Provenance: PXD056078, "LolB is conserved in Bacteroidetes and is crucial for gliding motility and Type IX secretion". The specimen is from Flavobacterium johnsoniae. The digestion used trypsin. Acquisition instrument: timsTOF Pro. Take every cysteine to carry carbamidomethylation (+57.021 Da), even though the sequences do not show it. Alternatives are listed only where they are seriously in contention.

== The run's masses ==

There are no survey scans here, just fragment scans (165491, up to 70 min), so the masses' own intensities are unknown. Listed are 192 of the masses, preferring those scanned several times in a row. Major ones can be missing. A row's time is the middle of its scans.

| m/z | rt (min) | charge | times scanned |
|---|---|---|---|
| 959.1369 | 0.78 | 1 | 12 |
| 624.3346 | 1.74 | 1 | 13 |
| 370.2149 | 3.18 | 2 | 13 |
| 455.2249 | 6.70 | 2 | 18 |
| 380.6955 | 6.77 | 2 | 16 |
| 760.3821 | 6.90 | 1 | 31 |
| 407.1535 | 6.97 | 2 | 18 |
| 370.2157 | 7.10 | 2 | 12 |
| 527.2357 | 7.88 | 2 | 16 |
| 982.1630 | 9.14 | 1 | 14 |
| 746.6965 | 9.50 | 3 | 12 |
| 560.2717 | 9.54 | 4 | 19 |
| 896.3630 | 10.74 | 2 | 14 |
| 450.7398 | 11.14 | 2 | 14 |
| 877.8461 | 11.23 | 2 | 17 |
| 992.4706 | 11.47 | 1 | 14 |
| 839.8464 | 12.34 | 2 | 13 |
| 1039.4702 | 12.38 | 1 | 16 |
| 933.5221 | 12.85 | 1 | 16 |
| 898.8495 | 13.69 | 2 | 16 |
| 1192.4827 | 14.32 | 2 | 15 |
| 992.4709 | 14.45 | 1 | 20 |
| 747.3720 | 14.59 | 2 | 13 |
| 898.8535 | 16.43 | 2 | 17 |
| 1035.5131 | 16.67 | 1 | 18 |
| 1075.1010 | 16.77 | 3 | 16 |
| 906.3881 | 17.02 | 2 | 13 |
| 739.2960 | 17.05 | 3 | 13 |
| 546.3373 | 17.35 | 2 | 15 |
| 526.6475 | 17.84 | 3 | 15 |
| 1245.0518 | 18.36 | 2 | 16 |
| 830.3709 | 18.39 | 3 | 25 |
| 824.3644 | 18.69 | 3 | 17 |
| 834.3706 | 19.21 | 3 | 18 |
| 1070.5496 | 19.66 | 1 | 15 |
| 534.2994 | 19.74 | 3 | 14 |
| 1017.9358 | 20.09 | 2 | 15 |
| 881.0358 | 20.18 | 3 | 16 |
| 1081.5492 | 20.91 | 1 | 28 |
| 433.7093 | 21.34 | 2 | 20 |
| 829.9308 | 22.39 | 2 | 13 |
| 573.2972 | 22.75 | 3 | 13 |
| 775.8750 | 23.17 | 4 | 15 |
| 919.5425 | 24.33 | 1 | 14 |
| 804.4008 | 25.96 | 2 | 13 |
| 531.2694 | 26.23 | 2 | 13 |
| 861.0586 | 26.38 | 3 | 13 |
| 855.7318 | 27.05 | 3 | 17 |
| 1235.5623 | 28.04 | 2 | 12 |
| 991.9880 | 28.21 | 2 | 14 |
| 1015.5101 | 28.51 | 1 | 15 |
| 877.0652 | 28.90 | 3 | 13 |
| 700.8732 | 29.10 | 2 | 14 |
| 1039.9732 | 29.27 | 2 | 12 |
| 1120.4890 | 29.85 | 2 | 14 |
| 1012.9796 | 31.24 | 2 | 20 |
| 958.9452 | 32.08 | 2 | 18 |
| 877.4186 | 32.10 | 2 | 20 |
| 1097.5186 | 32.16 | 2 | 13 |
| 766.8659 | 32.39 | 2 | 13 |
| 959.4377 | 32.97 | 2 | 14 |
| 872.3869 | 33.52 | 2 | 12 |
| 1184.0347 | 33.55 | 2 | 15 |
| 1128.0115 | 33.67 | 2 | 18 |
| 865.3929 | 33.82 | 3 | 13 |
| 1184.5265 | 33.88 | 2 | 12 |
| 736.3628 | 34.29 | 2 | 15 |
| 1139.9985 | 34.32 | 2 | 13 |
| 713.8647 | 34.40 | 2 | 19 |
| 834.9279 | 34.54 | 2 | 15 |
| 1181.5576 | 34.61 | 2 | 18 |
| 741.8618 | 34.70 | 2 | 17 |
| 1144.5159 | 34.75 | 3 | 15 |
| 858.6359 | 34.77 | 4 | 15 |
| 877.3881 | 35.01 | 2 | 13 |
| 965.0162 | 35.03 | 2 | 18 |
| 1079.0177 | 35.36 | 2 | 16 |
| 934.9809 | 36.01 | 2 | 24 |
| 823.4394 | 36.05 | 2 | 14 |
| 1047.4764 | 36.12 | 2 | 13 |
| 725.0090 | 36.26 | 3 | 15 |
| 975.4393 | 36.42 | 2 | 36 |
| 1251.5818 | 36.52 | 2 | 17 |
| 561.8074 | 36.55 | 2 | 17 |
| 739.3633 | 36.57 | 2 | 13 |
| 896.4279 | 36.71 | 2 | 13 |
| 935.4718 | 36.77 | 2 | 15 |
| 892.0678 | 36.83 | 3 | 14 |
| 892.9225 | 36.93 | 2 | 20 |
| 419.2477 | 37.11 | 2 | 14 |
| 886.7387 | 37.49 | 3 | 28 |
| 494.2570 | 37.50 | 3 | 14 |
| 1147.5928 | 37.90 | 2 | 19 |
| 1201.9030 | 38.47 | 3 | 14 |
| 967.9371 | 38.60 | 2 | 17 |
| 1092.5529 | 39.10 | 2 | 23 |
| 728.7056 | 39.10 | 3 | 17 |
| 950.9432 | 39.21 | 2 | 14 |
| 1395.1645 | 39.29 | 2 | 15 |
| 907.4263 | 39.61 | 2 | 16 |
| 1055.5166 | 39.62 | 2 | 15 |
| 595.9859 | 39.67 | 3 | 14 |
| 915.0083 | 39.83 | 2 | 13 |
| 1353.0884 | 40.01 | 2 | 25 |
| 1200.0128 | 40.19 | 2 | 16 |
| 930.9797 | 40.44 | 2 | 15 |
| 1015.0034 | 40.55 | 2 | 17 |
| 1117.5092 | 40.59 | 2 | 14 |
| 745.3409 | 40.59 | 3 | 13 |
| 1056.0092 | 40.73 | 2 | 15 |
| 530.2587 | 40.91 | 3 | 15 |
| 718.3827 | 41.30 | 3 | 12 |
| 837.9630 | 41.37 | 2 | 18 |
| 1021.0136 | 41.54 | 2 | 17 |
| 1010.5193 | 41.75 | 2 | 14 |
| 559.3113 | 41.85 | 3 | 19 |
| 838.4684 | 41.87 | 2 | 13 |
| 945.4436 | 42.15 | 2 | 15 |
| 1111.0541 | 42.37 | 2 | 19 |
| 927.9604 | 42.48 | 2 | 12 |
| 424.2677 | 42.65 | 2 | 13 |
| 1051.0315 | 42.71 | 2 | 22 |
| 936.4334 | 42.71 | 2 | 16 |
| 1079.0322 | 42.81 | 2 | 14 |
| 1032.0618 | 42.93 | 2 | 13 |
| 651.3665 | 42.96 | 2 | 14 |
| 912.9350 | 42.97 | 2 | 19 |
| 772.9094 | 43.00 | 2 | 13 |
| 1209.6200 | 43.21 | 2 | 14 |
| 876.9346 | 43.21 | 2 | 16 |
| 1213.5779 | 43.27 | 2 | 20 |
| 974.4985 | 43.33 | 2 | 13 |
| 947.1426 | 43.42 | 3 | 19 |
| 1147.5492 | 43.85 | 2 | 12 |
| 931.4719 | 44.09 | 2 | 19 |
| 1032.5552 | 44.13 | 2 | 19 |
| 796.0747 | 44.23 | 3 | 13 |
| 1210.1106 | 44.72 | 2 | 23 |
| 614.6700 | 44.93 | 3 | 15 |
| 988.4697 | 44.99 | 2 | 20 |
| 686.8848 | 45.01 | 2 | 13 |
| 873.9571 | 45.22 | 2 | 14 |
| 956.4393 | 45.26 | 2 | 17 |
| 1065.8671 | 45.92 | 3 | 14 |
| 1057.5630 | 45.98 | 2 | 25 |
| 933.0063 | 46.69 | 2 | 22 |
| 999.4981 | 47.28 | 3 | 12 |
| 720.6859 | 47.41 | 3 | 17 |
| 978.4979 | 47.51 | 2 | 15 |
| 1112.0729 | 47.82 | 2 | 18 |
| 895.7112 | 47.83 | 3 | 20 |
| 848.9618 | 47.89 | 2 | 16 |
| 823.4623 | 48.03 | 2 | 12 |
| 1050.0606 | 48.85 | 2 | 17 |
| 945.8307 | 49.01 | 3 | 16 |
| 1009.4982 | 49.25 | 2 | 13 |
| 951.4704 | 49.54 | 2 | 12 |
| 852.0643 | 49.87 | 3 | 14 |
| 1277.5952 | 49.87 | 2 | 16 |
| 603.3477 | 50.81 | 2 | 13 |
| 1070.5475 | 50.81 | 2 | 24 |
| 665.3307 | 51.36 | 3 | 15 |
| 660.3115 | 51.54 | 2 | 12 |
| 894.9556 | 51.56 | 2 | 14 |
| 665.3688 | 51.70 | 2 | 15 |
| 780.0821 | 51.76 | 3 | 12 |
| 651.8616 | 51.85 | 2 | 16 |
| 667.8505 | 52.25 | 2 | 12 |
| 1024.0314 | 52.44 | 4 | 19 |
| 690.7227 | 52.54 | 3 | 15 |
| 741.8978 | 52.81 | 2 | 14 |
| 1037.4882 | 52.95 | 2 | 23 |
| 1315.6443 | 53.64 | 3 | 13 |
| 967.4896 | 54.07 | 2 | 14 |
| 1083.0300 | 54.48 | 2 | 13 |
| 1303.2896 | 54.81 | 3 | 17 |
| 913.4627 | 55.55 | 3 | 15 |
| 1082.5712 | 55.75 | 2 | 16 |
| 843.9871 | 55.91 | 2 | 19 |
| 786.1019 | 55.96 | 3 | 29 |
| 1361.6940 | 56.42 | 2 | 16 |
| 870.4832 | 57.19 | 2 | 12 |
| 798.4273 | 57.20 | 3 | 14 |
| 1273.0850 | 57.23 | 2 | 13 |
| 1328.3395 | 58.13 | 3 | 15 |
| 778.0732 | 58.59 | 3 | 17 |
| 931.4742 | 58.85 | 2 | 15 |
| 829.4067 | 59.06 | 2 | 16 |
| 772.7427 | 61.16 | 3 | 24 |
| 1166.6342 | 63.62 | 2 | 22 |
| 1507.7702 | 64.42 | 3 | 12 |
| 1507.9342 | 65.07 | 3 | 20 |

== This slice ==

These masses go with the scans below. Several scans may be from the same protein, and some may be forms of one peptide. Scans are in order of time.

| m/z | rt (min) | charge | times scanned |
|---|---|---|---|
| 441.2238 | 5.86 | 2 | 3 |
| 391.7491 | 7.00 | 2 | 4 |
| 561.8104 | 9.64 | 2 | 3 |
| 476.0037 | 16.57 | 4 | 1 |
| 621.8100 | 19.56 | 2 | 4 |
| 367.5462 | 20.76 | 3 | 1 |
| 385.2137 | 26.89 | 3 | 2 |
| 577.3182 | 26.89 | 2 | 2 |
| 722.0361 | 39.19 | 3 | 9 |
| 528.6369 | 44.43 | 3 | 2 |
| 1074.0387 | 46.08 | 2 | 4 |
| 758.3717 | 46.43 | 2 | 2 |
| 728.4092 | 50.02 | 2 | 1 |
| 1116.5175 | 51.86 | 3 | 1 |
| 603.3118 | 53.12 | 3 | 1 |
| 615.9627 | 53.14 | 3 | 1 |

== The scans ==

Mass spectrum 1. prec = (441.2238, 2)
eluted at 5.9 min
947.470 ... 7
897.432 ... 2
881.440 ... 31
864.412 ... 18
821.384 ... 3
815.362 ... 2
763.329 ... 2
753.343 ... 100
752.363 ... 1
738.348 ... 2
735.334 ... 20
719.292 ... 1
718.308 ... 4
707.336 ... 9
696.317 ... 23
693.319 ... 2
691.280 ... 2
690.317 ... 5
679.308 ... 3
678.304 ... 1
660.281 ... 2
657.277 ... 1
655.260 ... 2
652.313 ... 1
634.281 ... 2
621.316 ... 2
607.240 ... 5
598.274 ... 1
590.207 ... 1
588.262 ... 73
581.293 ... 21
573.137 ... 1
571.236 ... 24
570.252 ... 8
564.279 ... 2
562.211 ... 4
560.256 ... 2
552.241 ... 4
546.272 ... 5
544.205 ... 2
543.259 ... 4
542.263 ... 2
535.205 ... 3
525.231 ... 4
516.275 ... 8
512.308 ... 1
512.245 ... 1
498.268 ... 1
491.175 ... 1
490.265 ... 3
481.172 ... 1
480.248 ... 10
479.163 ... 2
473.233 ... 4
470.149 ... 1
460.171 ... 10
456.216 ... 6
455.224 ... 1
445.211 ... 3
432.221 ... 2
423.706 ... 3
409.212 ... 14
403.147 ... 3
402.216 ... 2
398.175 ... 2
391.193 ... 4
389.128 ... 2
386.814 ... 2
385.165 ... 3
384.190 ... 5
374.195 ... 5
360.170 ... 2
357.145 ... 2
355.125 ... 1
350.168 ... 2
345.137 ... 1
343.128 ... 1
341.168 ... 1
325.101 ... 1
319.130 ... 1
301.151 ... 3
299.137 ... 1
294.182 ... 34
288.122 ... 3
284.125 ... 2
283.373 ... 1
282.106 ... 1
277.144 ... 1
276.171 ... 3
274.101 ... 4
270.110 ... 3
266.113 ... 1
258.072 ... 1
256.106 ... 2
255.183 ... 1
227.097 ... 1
Suggested sequence: KGDTADFK
Estimated probability: 99%
Source protein: 30S ribosomal protein S1 (SAMN05444388_11595, A0A1M6TFV7)
Peak annotations:
* 753.343 = y7
* 588.262 = b6
* 294.182 = y2
* 881.440 = prec
* 571.236 = b6-NH3
* 696.317 = y6
* 581.293 = y5
* 735.334 = b7
* 409.212 = y3
* 480.248 = y4
* 707.336 = a7
* 570.252 = b6-H2O
* 456.216 = b5-NH3
* 384.190 = b4-H2O
* 718.308 = b7-NH3
* 473.233 = b5
* 391.193 = y3-H2O
* 301.151 = b3
* 288.122 = DTA internal
* 403.147 = DTAD internal
* 276.171 = y2-H2O
* 270.110 = DTA-H2O internal
* 432.221 = prec-H2O 2+
* 284.125 = b3-NH3
* 455.224 = b5-H2O
* 678.304 = y6-H2O

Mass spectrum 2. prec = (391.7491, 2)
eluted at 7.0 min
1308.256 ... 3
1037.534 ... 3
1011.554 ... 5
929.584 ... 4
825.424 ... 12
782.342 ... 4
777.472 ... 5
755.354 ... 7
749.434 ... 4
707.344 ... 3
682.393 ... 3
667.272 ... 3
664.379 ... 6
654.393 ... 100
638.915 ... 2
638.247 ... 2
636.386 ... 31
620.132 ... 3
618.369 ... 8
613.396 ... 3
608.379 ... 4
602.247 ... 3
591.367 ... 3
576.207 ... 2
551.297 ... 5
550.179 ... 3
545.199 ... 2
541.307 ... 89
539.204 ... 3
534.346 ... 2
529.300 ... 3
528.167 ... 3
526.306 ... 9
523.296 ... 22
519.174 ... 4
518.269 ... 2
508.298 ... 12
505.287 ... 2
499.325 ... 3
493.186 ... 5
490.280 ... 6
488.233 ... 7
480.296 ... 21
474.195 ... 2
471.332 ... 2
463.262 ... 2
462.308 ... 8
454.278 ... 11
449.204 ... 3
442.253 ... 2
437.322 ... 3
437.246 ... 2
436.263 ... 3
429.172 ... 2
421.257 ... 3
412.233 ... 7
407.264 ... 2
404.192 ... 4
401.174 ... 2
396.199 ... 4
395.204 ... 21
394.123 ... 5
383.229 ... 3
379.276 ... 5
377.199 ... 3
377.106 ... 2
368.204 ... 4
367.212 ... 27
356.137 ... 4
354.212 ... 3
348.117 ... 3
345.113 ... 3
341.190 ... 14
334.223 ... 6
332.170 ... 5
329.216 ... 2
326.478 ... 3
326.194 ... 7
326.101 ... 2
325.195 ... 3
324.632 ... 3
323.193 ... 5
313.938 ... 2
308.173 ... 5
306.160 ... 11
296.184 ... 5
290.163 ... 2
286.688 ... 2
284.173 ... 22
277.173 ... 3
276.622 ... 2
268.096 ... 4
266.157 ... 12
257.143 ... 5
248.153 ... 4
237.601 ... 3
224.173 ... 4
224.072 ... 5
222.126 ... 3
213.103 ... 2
Suggested sequence: KLSLGHK
Estimated probability: 99%
Source protein: 30S ribosomal protein S1 (SAMN05444388_11595, A0A1M6TFV7)
Peak annotations:
* 654.393 = y6
* 541.307 = y5
* 636.386 = b6
* 523.296 = y5-H2O
* 284.173 = y2
* 395.204 = SLGH internal
* 341.190 = y3
* 454.278 = y4
* 618.369 = b6-H2O
* 308.173 = LGH internal
* 224.173 = b2-H2O
* 383.229 = prec-NH3 2+
* 499.325 = b5
* 329.216 = b3
* 471.332 = a5
* 437.246 = y4-NH3

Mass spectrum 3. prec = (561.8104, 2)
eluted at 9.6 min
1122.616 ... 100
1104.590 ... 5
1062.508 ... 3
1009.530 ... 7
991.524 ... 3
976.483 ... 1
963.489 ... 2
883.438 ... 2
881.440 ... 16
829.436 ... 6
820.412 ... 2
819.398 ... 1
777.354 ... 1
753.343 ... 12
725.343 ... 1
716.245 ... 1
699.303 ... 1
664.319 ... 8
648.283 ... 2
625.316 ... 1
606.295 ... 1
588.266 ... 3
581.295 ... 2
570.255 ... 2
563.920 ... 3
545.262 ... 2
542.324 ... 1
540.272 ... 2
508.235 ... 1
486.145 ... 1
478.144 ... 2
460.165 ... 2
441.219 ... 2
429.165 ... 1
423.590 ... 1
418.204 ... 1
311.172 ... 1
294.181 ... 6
Against scan 1, this peptide measures about 241.17 Da heavier. The peaks in common include that scan's y2, y5 and y7. Shifted by that mass: scan 1's b3 to 542.324 (b5 here), b6 to 829.436 (b8 here).
Suggested sequence: LKKGDTADFK
Estimated probability: 99%
Source protein: 30S ribosomal protein S1 (SAMN05444388_11595, A0A1M6TFV7)
Peak annotations:
* 1122.616 = prec
* 881.440 = y8
* 753.343 = y7
* 1009.530 = y9
* 829.436 = b8
* 294.181 = y2
* 991.524 = y9-H2O
* 581.295 = y5
* 441.219 = y8 2+
* 542.324 = b5

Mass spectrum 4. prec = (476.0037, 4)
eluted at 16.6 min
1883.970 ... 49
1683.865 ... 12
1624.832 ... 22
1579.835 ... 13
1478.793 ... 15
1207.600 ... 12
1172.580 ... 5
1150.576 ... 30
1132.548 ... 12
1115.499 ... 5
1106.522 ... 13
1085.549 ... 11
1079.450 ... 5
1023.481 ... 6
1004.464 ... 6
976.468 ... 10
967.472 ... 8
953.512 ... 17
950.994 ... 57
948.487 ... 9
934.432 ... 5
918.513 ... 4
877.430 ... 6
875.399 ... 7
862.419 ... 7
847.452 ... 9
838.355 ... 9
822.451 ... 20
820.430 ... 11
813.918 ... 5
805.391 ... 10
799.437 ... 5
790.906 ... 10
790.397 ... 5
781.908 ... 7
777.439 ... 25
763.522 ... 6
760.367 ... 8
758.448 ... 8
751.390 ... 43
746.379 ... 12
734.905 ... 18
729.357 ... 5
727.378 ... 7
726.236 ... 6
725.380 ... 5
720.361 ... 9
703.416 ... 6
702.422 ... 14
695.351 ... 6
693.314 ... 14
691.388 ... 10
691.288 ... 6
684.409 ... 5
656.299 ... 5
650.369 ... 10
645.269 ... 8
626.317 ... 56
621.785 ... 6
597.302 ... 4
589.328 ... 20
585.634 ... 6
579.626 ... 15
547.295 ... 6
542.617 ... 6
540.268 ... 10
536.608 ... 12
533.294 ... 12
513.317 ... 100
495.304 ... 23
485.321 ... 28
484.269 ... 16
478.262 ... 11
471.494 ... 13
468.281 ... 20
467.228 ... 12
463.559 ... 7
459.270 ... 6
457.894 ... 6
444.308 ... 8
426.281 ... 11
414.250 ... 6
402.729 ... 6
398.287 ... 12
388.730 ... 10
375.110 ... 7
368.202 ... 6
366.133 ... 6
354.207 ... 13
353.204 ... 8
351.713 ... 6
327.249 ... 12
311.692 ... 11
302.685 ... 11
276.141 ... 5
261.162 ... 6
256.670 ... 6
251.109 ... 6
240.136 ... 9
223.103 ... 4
Suggested sequence: RVVASHTAIFREEEEK
Estimated probability: 99%
Source protein: 30S ribosomal protein S1 (SAMN05444388_11595, A0A1M6TFV7)
Peak annotations:
* 513.317 = b5
* 950.994 = prec 2+
* 626.317 = y10 2+
* 1150.576 = y9
* 485.321 = a5
* 495.304 = b5-H2O
* 822.451 = b8
* 468.281 = b9 2+
* 1478.793 = b13-H2O
* 471.494 = prec-H2O 4+
* 398.287 = a4
* 327.249 = a3
* 533.294 = b10-NH3 2+
* 1132.548 = y9-H2O
* 426.281 = b4
* 540.268 = y8 2+
* 650.369 = b6
* 645.269 = y5-H2O
* 463.559 = y11 3+
* 542.617 = b14 3+
* 402.729 = b8-H2O 2+
* 459.270 = b9-H2O 2+
* 585.634 = b15 3+
* 729.357 = y12-H2O 2+
* 918.513 = b9-NH3

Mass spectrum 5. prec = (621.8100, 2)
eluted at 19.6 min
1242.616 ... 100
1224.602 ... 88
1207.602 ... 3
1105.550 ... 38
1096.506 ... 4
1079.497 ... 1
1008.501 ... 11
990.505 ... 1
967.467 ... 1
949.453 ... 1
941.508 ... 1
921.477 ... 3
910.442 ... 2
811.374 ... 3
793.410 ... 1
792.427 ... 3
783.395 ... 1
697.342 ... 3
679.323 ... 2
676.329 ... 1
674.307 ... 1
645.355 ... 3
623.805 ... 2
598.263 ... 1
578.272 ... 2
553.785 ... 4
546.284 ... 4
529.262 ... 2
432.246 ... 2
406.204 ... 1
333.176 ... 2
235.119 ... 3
Suggested sequence: HPSEFVNVGEK
Estimated probability: 99%
Source protein: 30S ribosomal protein S1 (SAMN05444388_11595, A0A1M6TFV7)
Peak annotations:
* 1242.616 = prec
* 1105.550 = y10
* 1008.501 = y9
* 1096.506 = b10
* 546.284 = y5
* 792.427 = y7
* 235.119 = b2
* 645.355 = y6
* 921.477 = y8
* 811.374 = b7
* 432.246 = y4
* 333.176 = y3
* 529.262 = y5-NH3
* 679.323 = b6-H2O
* 910.442 = b8
* 967.467 = b9
* 949.453 = b9-H2O
* 598.263 = b5

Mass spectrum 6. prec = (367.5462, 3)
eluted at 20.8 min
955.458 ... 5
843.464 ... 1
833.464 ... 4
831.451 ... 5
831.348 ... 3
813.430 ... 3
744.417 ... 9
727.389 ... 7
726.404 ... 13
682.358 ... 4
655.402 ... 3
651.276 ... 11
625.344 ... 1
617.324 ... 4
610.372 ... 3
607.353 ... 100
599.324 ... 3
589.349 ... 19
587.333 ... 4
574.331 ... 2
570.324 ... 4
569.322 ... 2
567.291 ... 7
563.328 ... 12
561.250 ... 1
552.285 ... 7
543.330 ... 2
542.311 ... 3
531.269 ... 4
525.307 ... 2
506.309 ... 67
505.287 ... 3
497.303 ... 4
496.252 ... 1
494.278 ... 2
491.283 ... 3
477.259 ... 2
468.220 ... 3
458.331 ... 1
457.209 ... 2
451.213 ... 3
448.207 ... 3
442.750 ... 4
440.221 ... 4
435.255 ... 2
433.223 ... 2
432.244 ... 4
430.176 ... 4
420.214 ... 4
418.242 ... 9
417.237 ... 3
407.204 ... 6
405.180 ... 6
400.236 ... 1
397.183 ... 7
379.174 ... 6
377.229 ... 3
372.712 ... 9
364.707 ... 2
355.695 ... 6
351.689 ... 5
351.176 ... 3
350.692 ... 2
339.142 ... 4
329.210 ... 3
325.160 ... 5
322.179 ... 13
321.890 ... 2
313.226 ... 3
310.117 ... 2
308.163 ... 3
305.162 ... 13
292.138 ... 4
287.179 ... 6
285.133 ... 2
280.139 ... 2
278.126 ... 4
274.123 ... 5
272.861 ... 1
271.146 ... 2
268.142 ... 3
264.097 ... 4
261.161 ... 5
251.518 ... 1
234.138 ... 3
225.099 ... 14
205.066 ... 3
Suggested sequence: VVASHTAIFR
Estimated probability: 90%
Source protein: 30S ribosomal protein S1 (SAMN05444388_11595, A0A1M6TFV7)
Peak annotations:
* 607.353 = y5
* 506.309 = y4
* 589.349 = y5-H2O
* 225.099 = SH internal
* 726.404 = y6-H2O
* 305.162 = y2-NH3
* 372.712 = y6 2+
* 418.242 = y3-NH3
* 744.417 = y6
* 727.389 = y6-NH3
* 397.183 = ASHT internal
* 831.451 = y7
* 261.161 = IF internal
* 813.430 = y7-H2O
* 494.278 = b5

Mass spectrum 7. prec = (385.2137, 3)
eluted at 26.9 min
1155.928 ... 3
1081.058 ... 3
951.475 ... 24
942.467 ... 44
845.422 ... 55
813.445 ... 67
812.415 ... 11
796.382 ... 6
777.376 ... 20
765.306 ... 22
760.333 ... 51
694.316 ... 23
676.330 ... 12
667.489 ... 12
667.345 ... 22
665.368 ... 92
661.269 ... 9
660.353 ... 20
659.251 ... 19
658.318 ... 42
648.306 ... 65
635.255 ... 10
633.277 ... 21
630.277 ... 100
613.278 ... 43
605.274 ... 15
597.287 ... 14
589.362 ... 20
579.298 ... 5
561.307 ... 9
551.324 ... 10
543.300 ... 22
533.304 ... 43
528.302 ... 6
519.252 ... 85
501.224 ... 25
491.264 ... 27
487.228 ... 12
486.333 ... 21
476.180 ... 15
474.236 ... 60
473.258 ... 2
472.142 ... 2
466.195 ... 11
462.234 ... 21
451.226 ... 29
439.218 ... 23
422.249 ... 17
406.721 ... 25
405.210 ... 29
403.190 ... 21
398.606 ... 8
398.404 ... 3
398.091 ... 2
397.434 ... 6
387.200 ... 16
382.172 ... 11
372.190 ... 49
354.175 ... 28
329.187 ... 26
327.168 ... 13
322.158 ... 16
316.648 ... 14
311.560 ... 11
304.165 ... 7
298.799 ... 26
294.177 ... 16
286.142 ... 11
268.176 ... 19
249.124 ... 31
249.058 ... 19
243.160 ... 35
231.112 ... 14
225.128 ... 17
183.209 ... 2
Suggested sequence: VIEFNKEFK
Estimated probability: 90%
Source protein: 30S ribosomal protein S1 (SAMN05444388_11595, A0A1M6TFV7)
Peak annotations:
* 665.368 = y5
* 533.304 = y4-H2O
* 405.210 = y3-H2O
* 406.721 = y6 2+
* 462.234 = y7-H2O 2+
* 294.177 = y2
* 812.415 = y6
* 551.324 = y4

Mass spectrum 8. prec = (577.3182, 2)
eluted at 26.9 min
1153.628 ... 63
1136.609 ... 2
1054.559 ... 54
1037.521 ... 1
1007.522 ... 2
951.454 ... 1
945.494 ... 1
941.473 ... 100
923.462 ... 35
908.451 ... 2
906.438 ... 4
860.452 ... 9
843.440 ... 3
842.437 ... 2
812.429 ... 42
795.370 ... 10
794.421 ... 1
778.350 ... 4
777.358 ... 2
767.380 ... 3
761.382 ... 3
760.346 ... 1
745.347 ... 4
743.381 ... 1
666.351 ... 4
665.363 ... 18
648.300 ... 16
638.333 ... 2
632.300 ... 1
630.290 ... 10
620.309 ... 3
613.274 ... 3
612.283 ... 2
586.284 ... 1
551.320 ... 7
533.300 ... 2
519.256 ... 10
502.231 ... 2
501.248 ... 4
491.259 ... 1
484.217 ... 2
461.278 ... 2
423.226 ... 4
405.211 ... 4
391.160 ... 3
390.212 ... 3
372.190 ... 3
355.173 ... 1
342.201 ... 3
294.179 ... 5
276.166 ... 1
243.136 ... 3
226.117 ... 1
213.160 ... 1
Same neutral mass as scan 7, at another charge and at about the same time. The peaks in common include that scan's y2, y4, y5 and y6.
Suggested sequence: VIEFNKEFK
Estimated probability: 99%
Source protein: 30S ribosomal protein S1 (SAMN05444388_11595, A0A1M6TFV7)
Peak annotations:
* 941.473 = y7
* 1153.628 = prec
* 1054.559 = y8
* 812.429 = y6
* 923.462 = y7-H2O
* 665.363 = y5
* 519.256 = EFNK internal
* 860.452 = b7
* 551.320 = y4
* 294.179 = y2
* 423.226 = y3
* 405.211 = y3-H2O
* 390.212 = FNK internal
* 243.136 = IE internal
* 391.160 = EFN internal
* 372.190 = NKE internal
* 342.201 = b3
* 1007.522 = b8
* 842.437 = b7-H2O
* 794.421 = y6-H2O
* 213.160 = b2
* 586.284 = b5-NH3
* 276.166 = y4 2+

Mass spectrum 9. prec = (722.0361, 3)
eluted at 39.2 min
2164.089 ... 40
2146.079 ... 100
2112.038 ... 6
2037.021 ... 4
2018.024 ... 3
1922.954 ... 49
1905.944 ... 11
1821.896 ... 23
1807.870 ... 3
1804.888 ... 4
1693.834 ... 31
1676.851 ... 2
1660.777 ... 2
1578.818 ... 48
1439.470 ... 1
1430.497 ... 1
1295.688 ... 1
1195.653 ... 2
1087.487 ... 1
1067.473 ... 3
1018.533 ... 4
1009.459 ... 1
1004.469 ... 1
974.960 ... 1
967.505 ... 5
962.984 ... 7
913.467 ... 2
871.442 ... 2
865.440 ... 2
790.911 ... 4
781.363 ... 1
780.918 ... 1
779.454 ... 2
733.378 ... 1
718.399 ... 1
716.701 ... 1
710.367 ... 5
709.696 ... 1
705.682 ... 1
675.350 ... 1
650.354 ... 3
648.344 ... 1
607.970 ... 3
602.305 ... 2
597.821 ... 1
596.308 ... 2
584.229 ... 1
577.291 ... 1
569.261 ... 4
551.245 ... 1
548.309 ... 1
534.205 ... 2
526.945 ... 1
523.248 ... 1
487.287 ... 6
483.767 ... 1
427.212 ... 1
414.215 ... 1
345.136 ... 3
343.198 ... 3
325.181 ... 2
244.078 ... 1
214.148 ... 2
Suggested sequence: QLTQDPWTDITSKYPVGSK
Estimated probability: 99%
Source protein: 30S ribosomal protein S1 (SAMN05444388_11595, A0A1M6TFV7)
Peak annotations:
* 1922.954 = y17
* 1578.818 = y14
* 2164.089 = prec
* 1693.834 = y15
* 1821.896 = y16
* 1905.944 = y17-NH3
* 487.287 = y5
* 569.261 = b5-NH3
* 1018.533 = y18 2+
* 1804.888 = y16-NH3
* 607.970 = y16 3+
* 1067.473 = b9-H2O
* 650.354 = y6
* 343.198 = b3
* 1660.777 = b14-NH3
* 325.181 = b3-H2O
* 1295.688 = y12
* 483.767 = y9 2+
* 780.918 = y14-H2O 2+
* 648.344 = y12 2+
* 597.821 = y11 2+

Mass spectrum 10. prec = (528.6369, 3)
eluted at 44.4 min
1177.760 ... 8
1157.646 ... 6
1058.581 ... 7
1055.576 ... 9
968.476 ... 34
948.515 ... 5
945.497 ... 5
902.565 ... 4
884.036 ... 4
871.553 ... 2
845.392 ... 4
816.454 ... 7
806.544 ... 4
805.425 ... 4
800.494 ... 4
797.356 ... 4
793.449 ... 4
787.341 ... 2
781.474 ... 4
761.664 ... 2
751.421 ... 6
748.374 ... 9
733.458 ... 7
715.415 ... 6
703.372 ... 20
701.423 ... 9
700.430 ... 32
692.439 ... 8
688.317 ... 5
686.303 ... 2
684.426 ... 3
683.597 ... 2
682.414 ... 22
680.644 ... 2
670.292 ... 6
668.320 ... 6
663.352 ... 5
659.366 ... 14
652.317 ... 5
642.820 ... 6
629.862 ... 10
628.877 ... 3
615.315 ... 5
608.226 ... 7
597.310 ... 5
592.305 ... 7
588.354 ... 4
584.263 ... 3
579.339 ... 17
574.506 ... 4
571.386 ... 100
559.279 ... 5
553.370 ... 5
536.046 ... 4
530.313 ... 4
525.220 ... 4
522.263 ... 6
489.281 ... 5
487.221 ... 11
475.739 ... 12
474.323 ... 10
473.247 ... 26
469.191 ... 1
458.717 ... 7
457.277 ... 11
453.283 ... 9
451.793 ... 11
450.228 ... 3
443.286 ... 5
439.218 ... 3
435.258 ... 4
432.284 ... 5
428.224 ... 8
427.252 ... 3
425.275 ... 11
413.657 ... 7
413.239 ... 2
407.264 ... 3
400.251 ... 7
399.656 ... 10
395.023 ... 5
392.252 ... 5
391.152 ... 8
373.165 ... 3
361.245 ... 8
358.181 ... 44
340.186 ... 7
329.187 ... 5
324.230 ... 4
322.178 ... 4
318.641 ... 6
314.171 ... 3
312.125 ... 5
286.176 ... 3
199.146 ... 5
Suggested sequence: LDVVVLELDVEGRK
Estimated probability: 90%
Source protein: 30S ribosomal protein S1 (SAMN05444388_11595, A0A1M6TFV7)
Peak annotations:
* 473.247 = y8 2+
* 703.372 = y6
* 579.339 = y10 2+
* 1058.581 = y9
* 816.454 = y7
* 1157.646 = y10
* 489.281 = y4
* 945.497 = y8
* 588.354 = y5
* 427.252 = b4

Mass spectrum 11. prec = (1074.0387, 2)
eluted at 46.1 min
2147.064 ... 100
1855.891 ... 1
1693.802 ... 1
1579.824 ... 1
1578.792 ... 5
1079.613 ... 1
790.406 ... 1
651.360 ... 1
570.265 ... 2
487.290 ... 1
Suggested sequence: (pyro)-QLTQDPWTDITSKYPVGSK
Estimated probability: 60%
Could also be: another sequence or form, 40%
Source protein: 30S ribosomal protein S1 (SAMN05444388_11595, A0A1M6TFV7), if the peptide is right
Peak annotations:
* 2147.064 = prec
* 1578.792 = y14
* 487.290 = y5
* 1079.613 = y10

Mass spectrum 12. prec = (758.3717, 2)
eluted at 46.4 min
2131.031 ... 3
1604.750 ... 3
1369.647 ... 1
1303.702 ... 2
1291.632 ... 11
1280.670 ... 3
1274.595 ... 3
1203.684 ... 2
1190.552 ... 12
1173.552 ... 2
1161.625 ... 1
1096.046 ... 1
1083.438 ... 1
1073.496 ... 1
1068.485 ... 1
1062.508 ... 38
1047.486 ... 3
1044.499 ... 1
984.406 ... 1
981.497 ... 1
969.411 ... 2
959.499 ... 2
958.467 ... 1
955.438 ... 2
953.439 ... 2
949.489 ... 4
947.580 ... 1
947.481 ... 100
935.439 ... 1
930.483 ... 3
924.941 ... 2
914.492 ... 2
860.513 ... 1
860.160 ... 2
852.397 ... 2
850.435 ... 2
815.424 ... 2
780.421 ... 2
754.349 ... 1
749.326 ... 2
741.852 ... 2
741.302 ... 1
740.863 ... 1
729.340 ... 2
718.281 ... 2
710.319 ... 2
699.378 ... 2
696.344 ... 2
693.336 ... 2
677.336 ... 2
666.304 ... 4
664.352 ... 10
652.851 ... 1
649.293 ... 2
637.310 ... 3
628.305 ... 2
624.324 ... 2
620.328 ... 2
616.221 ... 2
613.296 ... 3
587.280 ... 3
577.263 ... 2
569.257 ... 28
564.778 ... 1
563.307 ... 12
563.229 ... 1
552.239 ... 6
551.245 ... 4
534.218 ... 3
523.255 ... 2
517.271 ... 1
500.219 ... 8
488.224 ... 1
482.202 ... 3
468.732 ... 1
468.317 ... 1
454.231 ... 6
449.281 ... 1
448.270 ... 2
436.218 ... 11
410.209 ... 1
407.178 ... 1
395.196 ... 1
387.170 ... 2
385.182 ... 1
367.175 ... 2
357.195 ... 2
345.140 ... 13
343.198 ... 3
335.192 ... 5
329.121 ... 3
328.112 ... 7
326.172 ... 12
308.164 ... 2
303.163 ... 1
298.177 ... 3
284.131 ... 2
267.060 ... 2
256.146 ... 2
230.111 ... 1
Suggested sequence: (pyro)-QLTQDPWTDITSK
Estimated probability: 99%
Source protein: 30S ribosomal protein S1 (SAMN05444388_11595, A0A1M6TFV7)
Peak annotations:
* 947.481 = y8
* 1062.508 = y9
* 569.257 = b5
* 345.140 = TQD internal
* 563.307 = y5
* 326.172 = b3
* 1190.552 = y10
* 1291.632 = y11
* 436.218 = b4-H2O
* 664.352 = y6
* 552.239 = b5-NH3
* 454.231 = b4
* 335.192 = y3
* 666.304 = b6
* 551.245 = b5-H2O
* 298.177 = a3
* 587.280 = y10-NH3 2+
* 343.198 = LTQ internal
* 637.310 = y11-H2O 2+
* 1274.595 = y11-NH3
* 613.296 = PWTDI internal
* 448.270 = y4
* 850.435 = y7
* 649.293 = b6-NH3
* 308.164 = b3-H2O
* 523.255 = y9-NH3 2+
* 953.439 = b8
* 852.397 = b7
* 1173.552 = y10-NH3
* 1369.647 = b12
* 935.439 = b8-H2O
* 1044.499 = y9-H2O

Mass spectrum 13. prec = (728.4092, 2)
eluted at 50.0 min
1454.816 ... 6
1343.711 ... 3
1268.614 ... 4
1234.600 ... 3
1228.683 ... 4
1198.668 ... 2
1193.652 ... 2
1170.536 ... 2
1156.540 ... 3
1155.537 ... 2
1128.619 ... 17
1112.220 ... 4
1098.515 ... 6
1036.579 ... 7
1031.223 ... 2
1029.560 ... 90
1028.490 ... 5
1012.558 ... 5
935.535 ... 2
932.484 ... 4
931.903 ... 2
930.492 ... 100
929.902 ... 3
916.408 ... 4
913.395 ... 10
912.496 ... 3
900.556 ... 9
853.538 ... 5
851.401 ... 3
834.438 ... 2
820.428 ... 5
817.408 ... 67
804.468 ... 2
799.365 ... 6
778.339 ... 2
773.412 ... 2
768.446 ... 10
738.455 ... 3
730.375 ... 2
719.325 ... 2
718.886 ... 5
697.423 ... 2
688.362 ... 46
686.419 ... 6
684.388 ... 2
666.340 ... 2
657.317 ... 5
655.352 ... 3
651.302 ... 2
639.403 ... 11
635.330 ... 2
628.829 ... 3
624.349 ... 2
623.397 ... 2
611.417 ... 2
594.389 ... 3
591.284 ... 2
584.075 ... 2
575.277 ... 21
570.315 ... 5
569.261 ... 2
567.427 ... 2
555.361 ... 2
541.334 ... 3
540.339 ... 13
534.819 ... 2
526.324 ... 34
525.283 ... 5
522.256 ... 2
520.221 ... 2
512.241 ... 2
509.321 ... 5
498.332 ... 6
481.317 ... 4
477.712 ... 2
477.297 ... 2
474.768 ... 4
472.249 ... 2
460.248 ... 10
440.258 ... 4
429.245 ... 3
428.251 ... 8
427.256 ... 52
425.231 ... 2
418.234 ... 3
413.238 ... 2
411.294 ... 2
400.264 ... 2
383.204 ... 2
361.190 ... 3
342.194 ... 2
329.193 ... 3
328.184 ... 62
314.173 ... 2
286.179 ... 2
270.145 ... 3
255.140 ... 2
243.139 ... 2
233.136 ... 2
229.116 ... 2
Compared with scan 10, this peptide measures about 128.09 Da lighter. Recurring here: that scan's b4. Shifted by that mass: scan 10's y4 to 361.190 (y3 here), y6 to 575.277 (y5 here), y7 to 688.362 (y6 here), y8 to 817.408 (y7 here), y9 to 930.492 (y8 here).
Suggested sequence: LDVVVLELDVEGR
Estimated probability: 99%
Source protein: 30S ribosomal protein S1 (SAMN05444388_11595, A0A1M6TFV7)
Peak annotations:
* 930.492 = y8
* 1029.560 = y9
* 817.408 = y7
* 328.184 = b3
* 427.256 = b4
* 688.362 = y6
* 526.324 = b5
* 575.277 = y5
* 1128.619 = y10
* 639.403 = b6
* 768.446 = b7
* 460.248 = y4
* 361.190 = y3
* 912.496 = y8-H2O
* 413.238 = DVVV internal
* 229.116 = b2
* 314.173 = DVV internal
* 411.294 = VVVL internal

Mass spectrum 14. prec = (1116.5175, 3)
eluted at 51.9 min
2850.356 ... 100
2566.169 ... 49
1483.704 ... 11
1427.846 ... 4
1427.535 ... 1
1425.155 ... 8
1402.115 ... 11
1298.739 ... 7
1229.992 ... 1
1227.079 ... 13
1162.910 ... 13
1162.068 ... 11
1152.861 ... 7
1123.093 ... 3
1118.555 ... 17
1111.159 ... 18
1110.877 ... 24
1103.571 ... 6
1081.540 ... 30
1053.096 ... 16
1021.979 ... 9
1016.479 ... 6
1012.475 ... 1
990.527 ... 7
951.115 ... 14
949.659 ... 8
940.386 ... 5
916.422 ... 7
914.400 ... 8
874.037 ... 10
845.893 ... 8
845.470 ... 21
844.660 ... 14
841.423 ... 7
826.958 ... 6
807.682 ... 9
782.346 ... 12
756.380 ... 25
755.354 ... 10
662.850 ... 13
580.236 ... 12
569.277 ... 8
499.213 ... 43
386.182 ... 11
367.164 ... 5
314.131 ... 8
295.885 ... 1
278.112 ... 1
Suggested sequence: (pyro)-QTTANPWDQYEDSFAVGTIHNGEISEIVDK
Estimated probability: 60%
Could also be: another sequence or form, 40%
Source protein: 30S ribosomal protein S1 (SAMN05444388_11595, A0A1M6TFV7), if the peptide is right
Peak annotations:
* 2566.169 = y23
* 499.213 = b5
* 756.380 = y14 2+
* 782.346 = b7
* 1162.068 = y21 2+
* 1425.155 = y25 2+
* 314.131 = b3
* 841.423 = y16 2+
* 1103.571 = y10
* 367.164 = b4-H2O

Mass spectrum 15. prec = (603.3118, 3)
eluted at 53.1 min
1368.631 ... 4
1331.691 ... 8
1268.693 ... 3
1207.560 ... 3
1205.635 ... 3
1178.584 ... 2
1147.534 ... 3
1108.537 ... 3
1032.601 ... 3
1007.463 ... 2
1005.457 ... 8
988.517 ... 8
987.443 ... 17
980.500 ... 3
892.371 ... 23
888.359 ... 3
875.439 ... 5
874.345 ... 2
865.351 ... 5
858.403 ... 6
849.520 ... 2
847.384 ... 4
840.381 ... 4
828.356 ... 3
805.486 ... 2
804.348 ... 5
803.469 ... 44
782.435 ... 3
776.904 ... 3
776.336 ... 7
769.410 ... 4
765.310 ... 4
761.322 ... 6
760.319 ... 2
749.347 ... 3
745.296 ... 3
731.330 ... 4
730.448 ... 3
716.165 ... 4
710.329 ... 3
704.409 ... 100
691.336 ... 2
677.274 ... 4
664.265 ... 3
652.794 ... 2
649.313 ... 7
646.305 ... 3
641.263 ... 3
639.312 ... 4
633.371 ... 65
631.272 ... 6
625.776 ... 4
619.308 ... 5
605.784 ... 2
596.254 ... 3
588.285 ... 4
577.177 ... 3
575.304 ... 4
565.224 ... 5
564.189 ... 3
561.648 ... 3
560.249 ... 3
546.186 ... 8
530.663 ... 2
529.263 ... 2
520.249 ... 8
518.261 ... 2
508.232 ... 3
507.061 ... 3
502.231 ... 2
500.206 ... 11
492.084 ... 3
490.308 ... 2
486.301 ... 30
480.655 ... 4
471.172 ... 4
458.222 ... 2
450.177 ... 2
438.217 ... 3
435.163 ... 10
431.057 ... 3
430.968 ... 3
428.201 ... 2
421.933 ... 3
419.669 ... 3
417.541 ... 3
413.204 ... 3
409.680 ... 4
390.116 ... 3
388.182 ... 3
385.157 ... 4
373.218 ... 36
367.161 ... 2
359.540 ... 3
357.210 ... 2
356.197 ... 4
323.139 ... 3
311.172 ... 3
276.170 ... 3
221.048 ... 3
Suggested sequence: GATVEFGDDIVAFIPTR
Estimated probability: 99%
Source protein: 30S ribosomal protein S1 (SAMN05444388_11595, A0A1M6TFV7)
Peak annotations:
* 704.409 = y6
* 633.371 = y5
* 803.469 = y7
* 373.218 = y3
* 486.301 = y4
* 892.371 = b9
* 987.443 = b10-H2O
* 1005.457 = b10
* 356.197 = y3-NH3
* 311.172 = b4-H2O
* 276.170 = y2
* 874.345 = b9-H2O
* 458.222 = b5

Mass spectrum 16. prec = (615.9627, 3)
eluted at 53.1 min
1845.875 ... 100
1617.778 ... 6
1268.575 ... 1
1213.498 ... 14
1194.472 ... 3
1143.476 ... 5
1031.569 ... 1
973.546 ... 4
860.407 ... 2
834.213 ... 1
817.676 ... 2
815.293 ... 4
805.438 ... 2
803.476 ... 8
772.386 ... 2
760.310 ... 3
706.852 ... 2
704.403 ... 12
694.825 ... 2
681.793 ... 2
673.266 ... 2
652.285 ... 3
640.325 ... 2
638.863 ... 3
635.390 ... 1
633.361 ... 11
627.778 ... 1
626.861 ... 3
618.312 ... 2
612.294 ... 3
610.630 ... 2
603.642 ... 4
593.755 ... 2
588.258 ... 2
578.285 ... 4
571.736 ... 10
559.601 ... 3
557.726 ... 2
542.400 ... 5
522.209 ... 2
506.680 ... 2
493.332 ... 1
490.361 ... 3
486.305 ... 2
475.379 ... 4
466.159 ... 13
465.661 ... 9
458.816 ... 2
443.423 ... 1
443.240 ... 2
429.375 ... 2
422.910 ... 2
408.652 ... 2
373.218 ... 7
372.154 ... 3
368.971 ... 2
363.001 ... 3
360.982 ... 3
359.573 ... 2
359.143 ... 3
Suggested sequence: GATVEFGDDIVAFIPTR with a calcium ion in place of two protons (+37.947 Da); the site is not settled
Estimated probability: 40%
Could also be: another sequence or form, 60%
Source protein: 30S ribosomal protein S1 (SAMN05444388_11595, A0A1M6TFV7), if the peptide is right
Peak annotations:
* 1213.498 = b12
* 704.403 = y6
* 633.361 = y5
* 803.476 = y7
* 373.218 = y3
* 815.293 = b8
* 612.294 = y11-H2O 2+
* 486.305 = y4
* 694.825 = y12 2+
* 1031.569 = y9

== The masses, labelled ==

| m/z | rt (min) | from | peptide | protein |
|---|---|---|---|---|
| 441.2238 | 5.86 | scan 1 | KGDTADFK | 30S ribosomal protein S1 (A0A1M6TFV7) |
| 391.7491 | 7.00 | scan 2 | KLSLGHK | 30S ribosomal protein S1 (A0A1M6TFV7) |
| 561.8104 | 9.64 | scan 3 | LKKGDTADFK | 30S ribosomal protein S1 (A0A1M6TFV7) |
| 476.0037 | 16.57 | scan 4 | RVVASHTAIFREEEEK | 30S ribosomal protein S1 (A0A1M6TFV7) |
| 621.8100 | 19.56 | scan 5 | HPSEFVNVGEK | 30S ribosomal protein S1 (A0A1M6TFV7) |
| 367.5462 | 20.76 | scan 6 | VVASHTAIFR | 30S ribosomal protein S1 (A0A1M6TFV7) |
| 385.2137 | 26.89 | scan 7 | VIEFNKEFK | 30S ribosomal protein S1 (A0A1M6TFV7) |
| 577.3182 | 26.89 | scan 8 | VIEFNKEFK | 30S ribosomal protein S1 (A0A1M6TFV7) |
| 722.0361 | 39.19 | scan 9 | QLTQDPWTDITSKYPVGSK | 30S ribosomal protein S1 (A0A1M6TFV7) |
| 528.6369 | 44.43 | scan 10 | LDVVVLELDVEGRK | 30S ribosomal protein S1 (A0A1M6TFV7) |
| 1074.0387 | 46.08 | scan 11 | (pyro)-QLTQDPWTDITSKYPVGSK (uncertain) | 30S ribosomal protein S1 (A0A1M6TFV7), if the peptide is right |
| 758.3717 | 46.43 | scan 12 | (pyro)-QLTQDPWTDITSK | 30S ribosomal protein S1 (A0A1M6TFV7) |
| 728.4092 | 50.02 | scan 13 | LDVVVLELDVEGR | 30S ribosomal protein S1 (A0A1M6TFV7) |
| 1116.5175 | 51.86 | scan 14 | (pyro)-QTTANPWDQYEDSFAVGTIHNGEISEIVDK (uncertain) | 30S ribosomal protein S1 (A0A1M6TFV7), if the peptide is right |
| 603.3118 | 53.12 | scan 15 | GATVEFGDDIVAFIPTR | 30S ribosomal protein S1 (A0A1M6TFV7) |
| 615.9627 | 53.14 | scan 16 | GATVEFGDDIVAFIPTR with a calcium ion in place of two protons (+37.947 Da); the site is not settled (only a guess) | 30S ribosomal protein S1 (A0A1M6TFV7), if the peptide is right |

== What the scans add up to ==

- Scans 1, 2, 3, 4, 5, 6, 7, 8, 9, 10, 12, 13 and 15: 12 peptides of 30S ribosomal protein S1 (SAMN05444388_11595, A0A1M6TFV7). These scans cover residues 373-391, 429-459, 490-506 and 516-550 of its 591 residues. Scans 11, 14 and 16 may belong here too.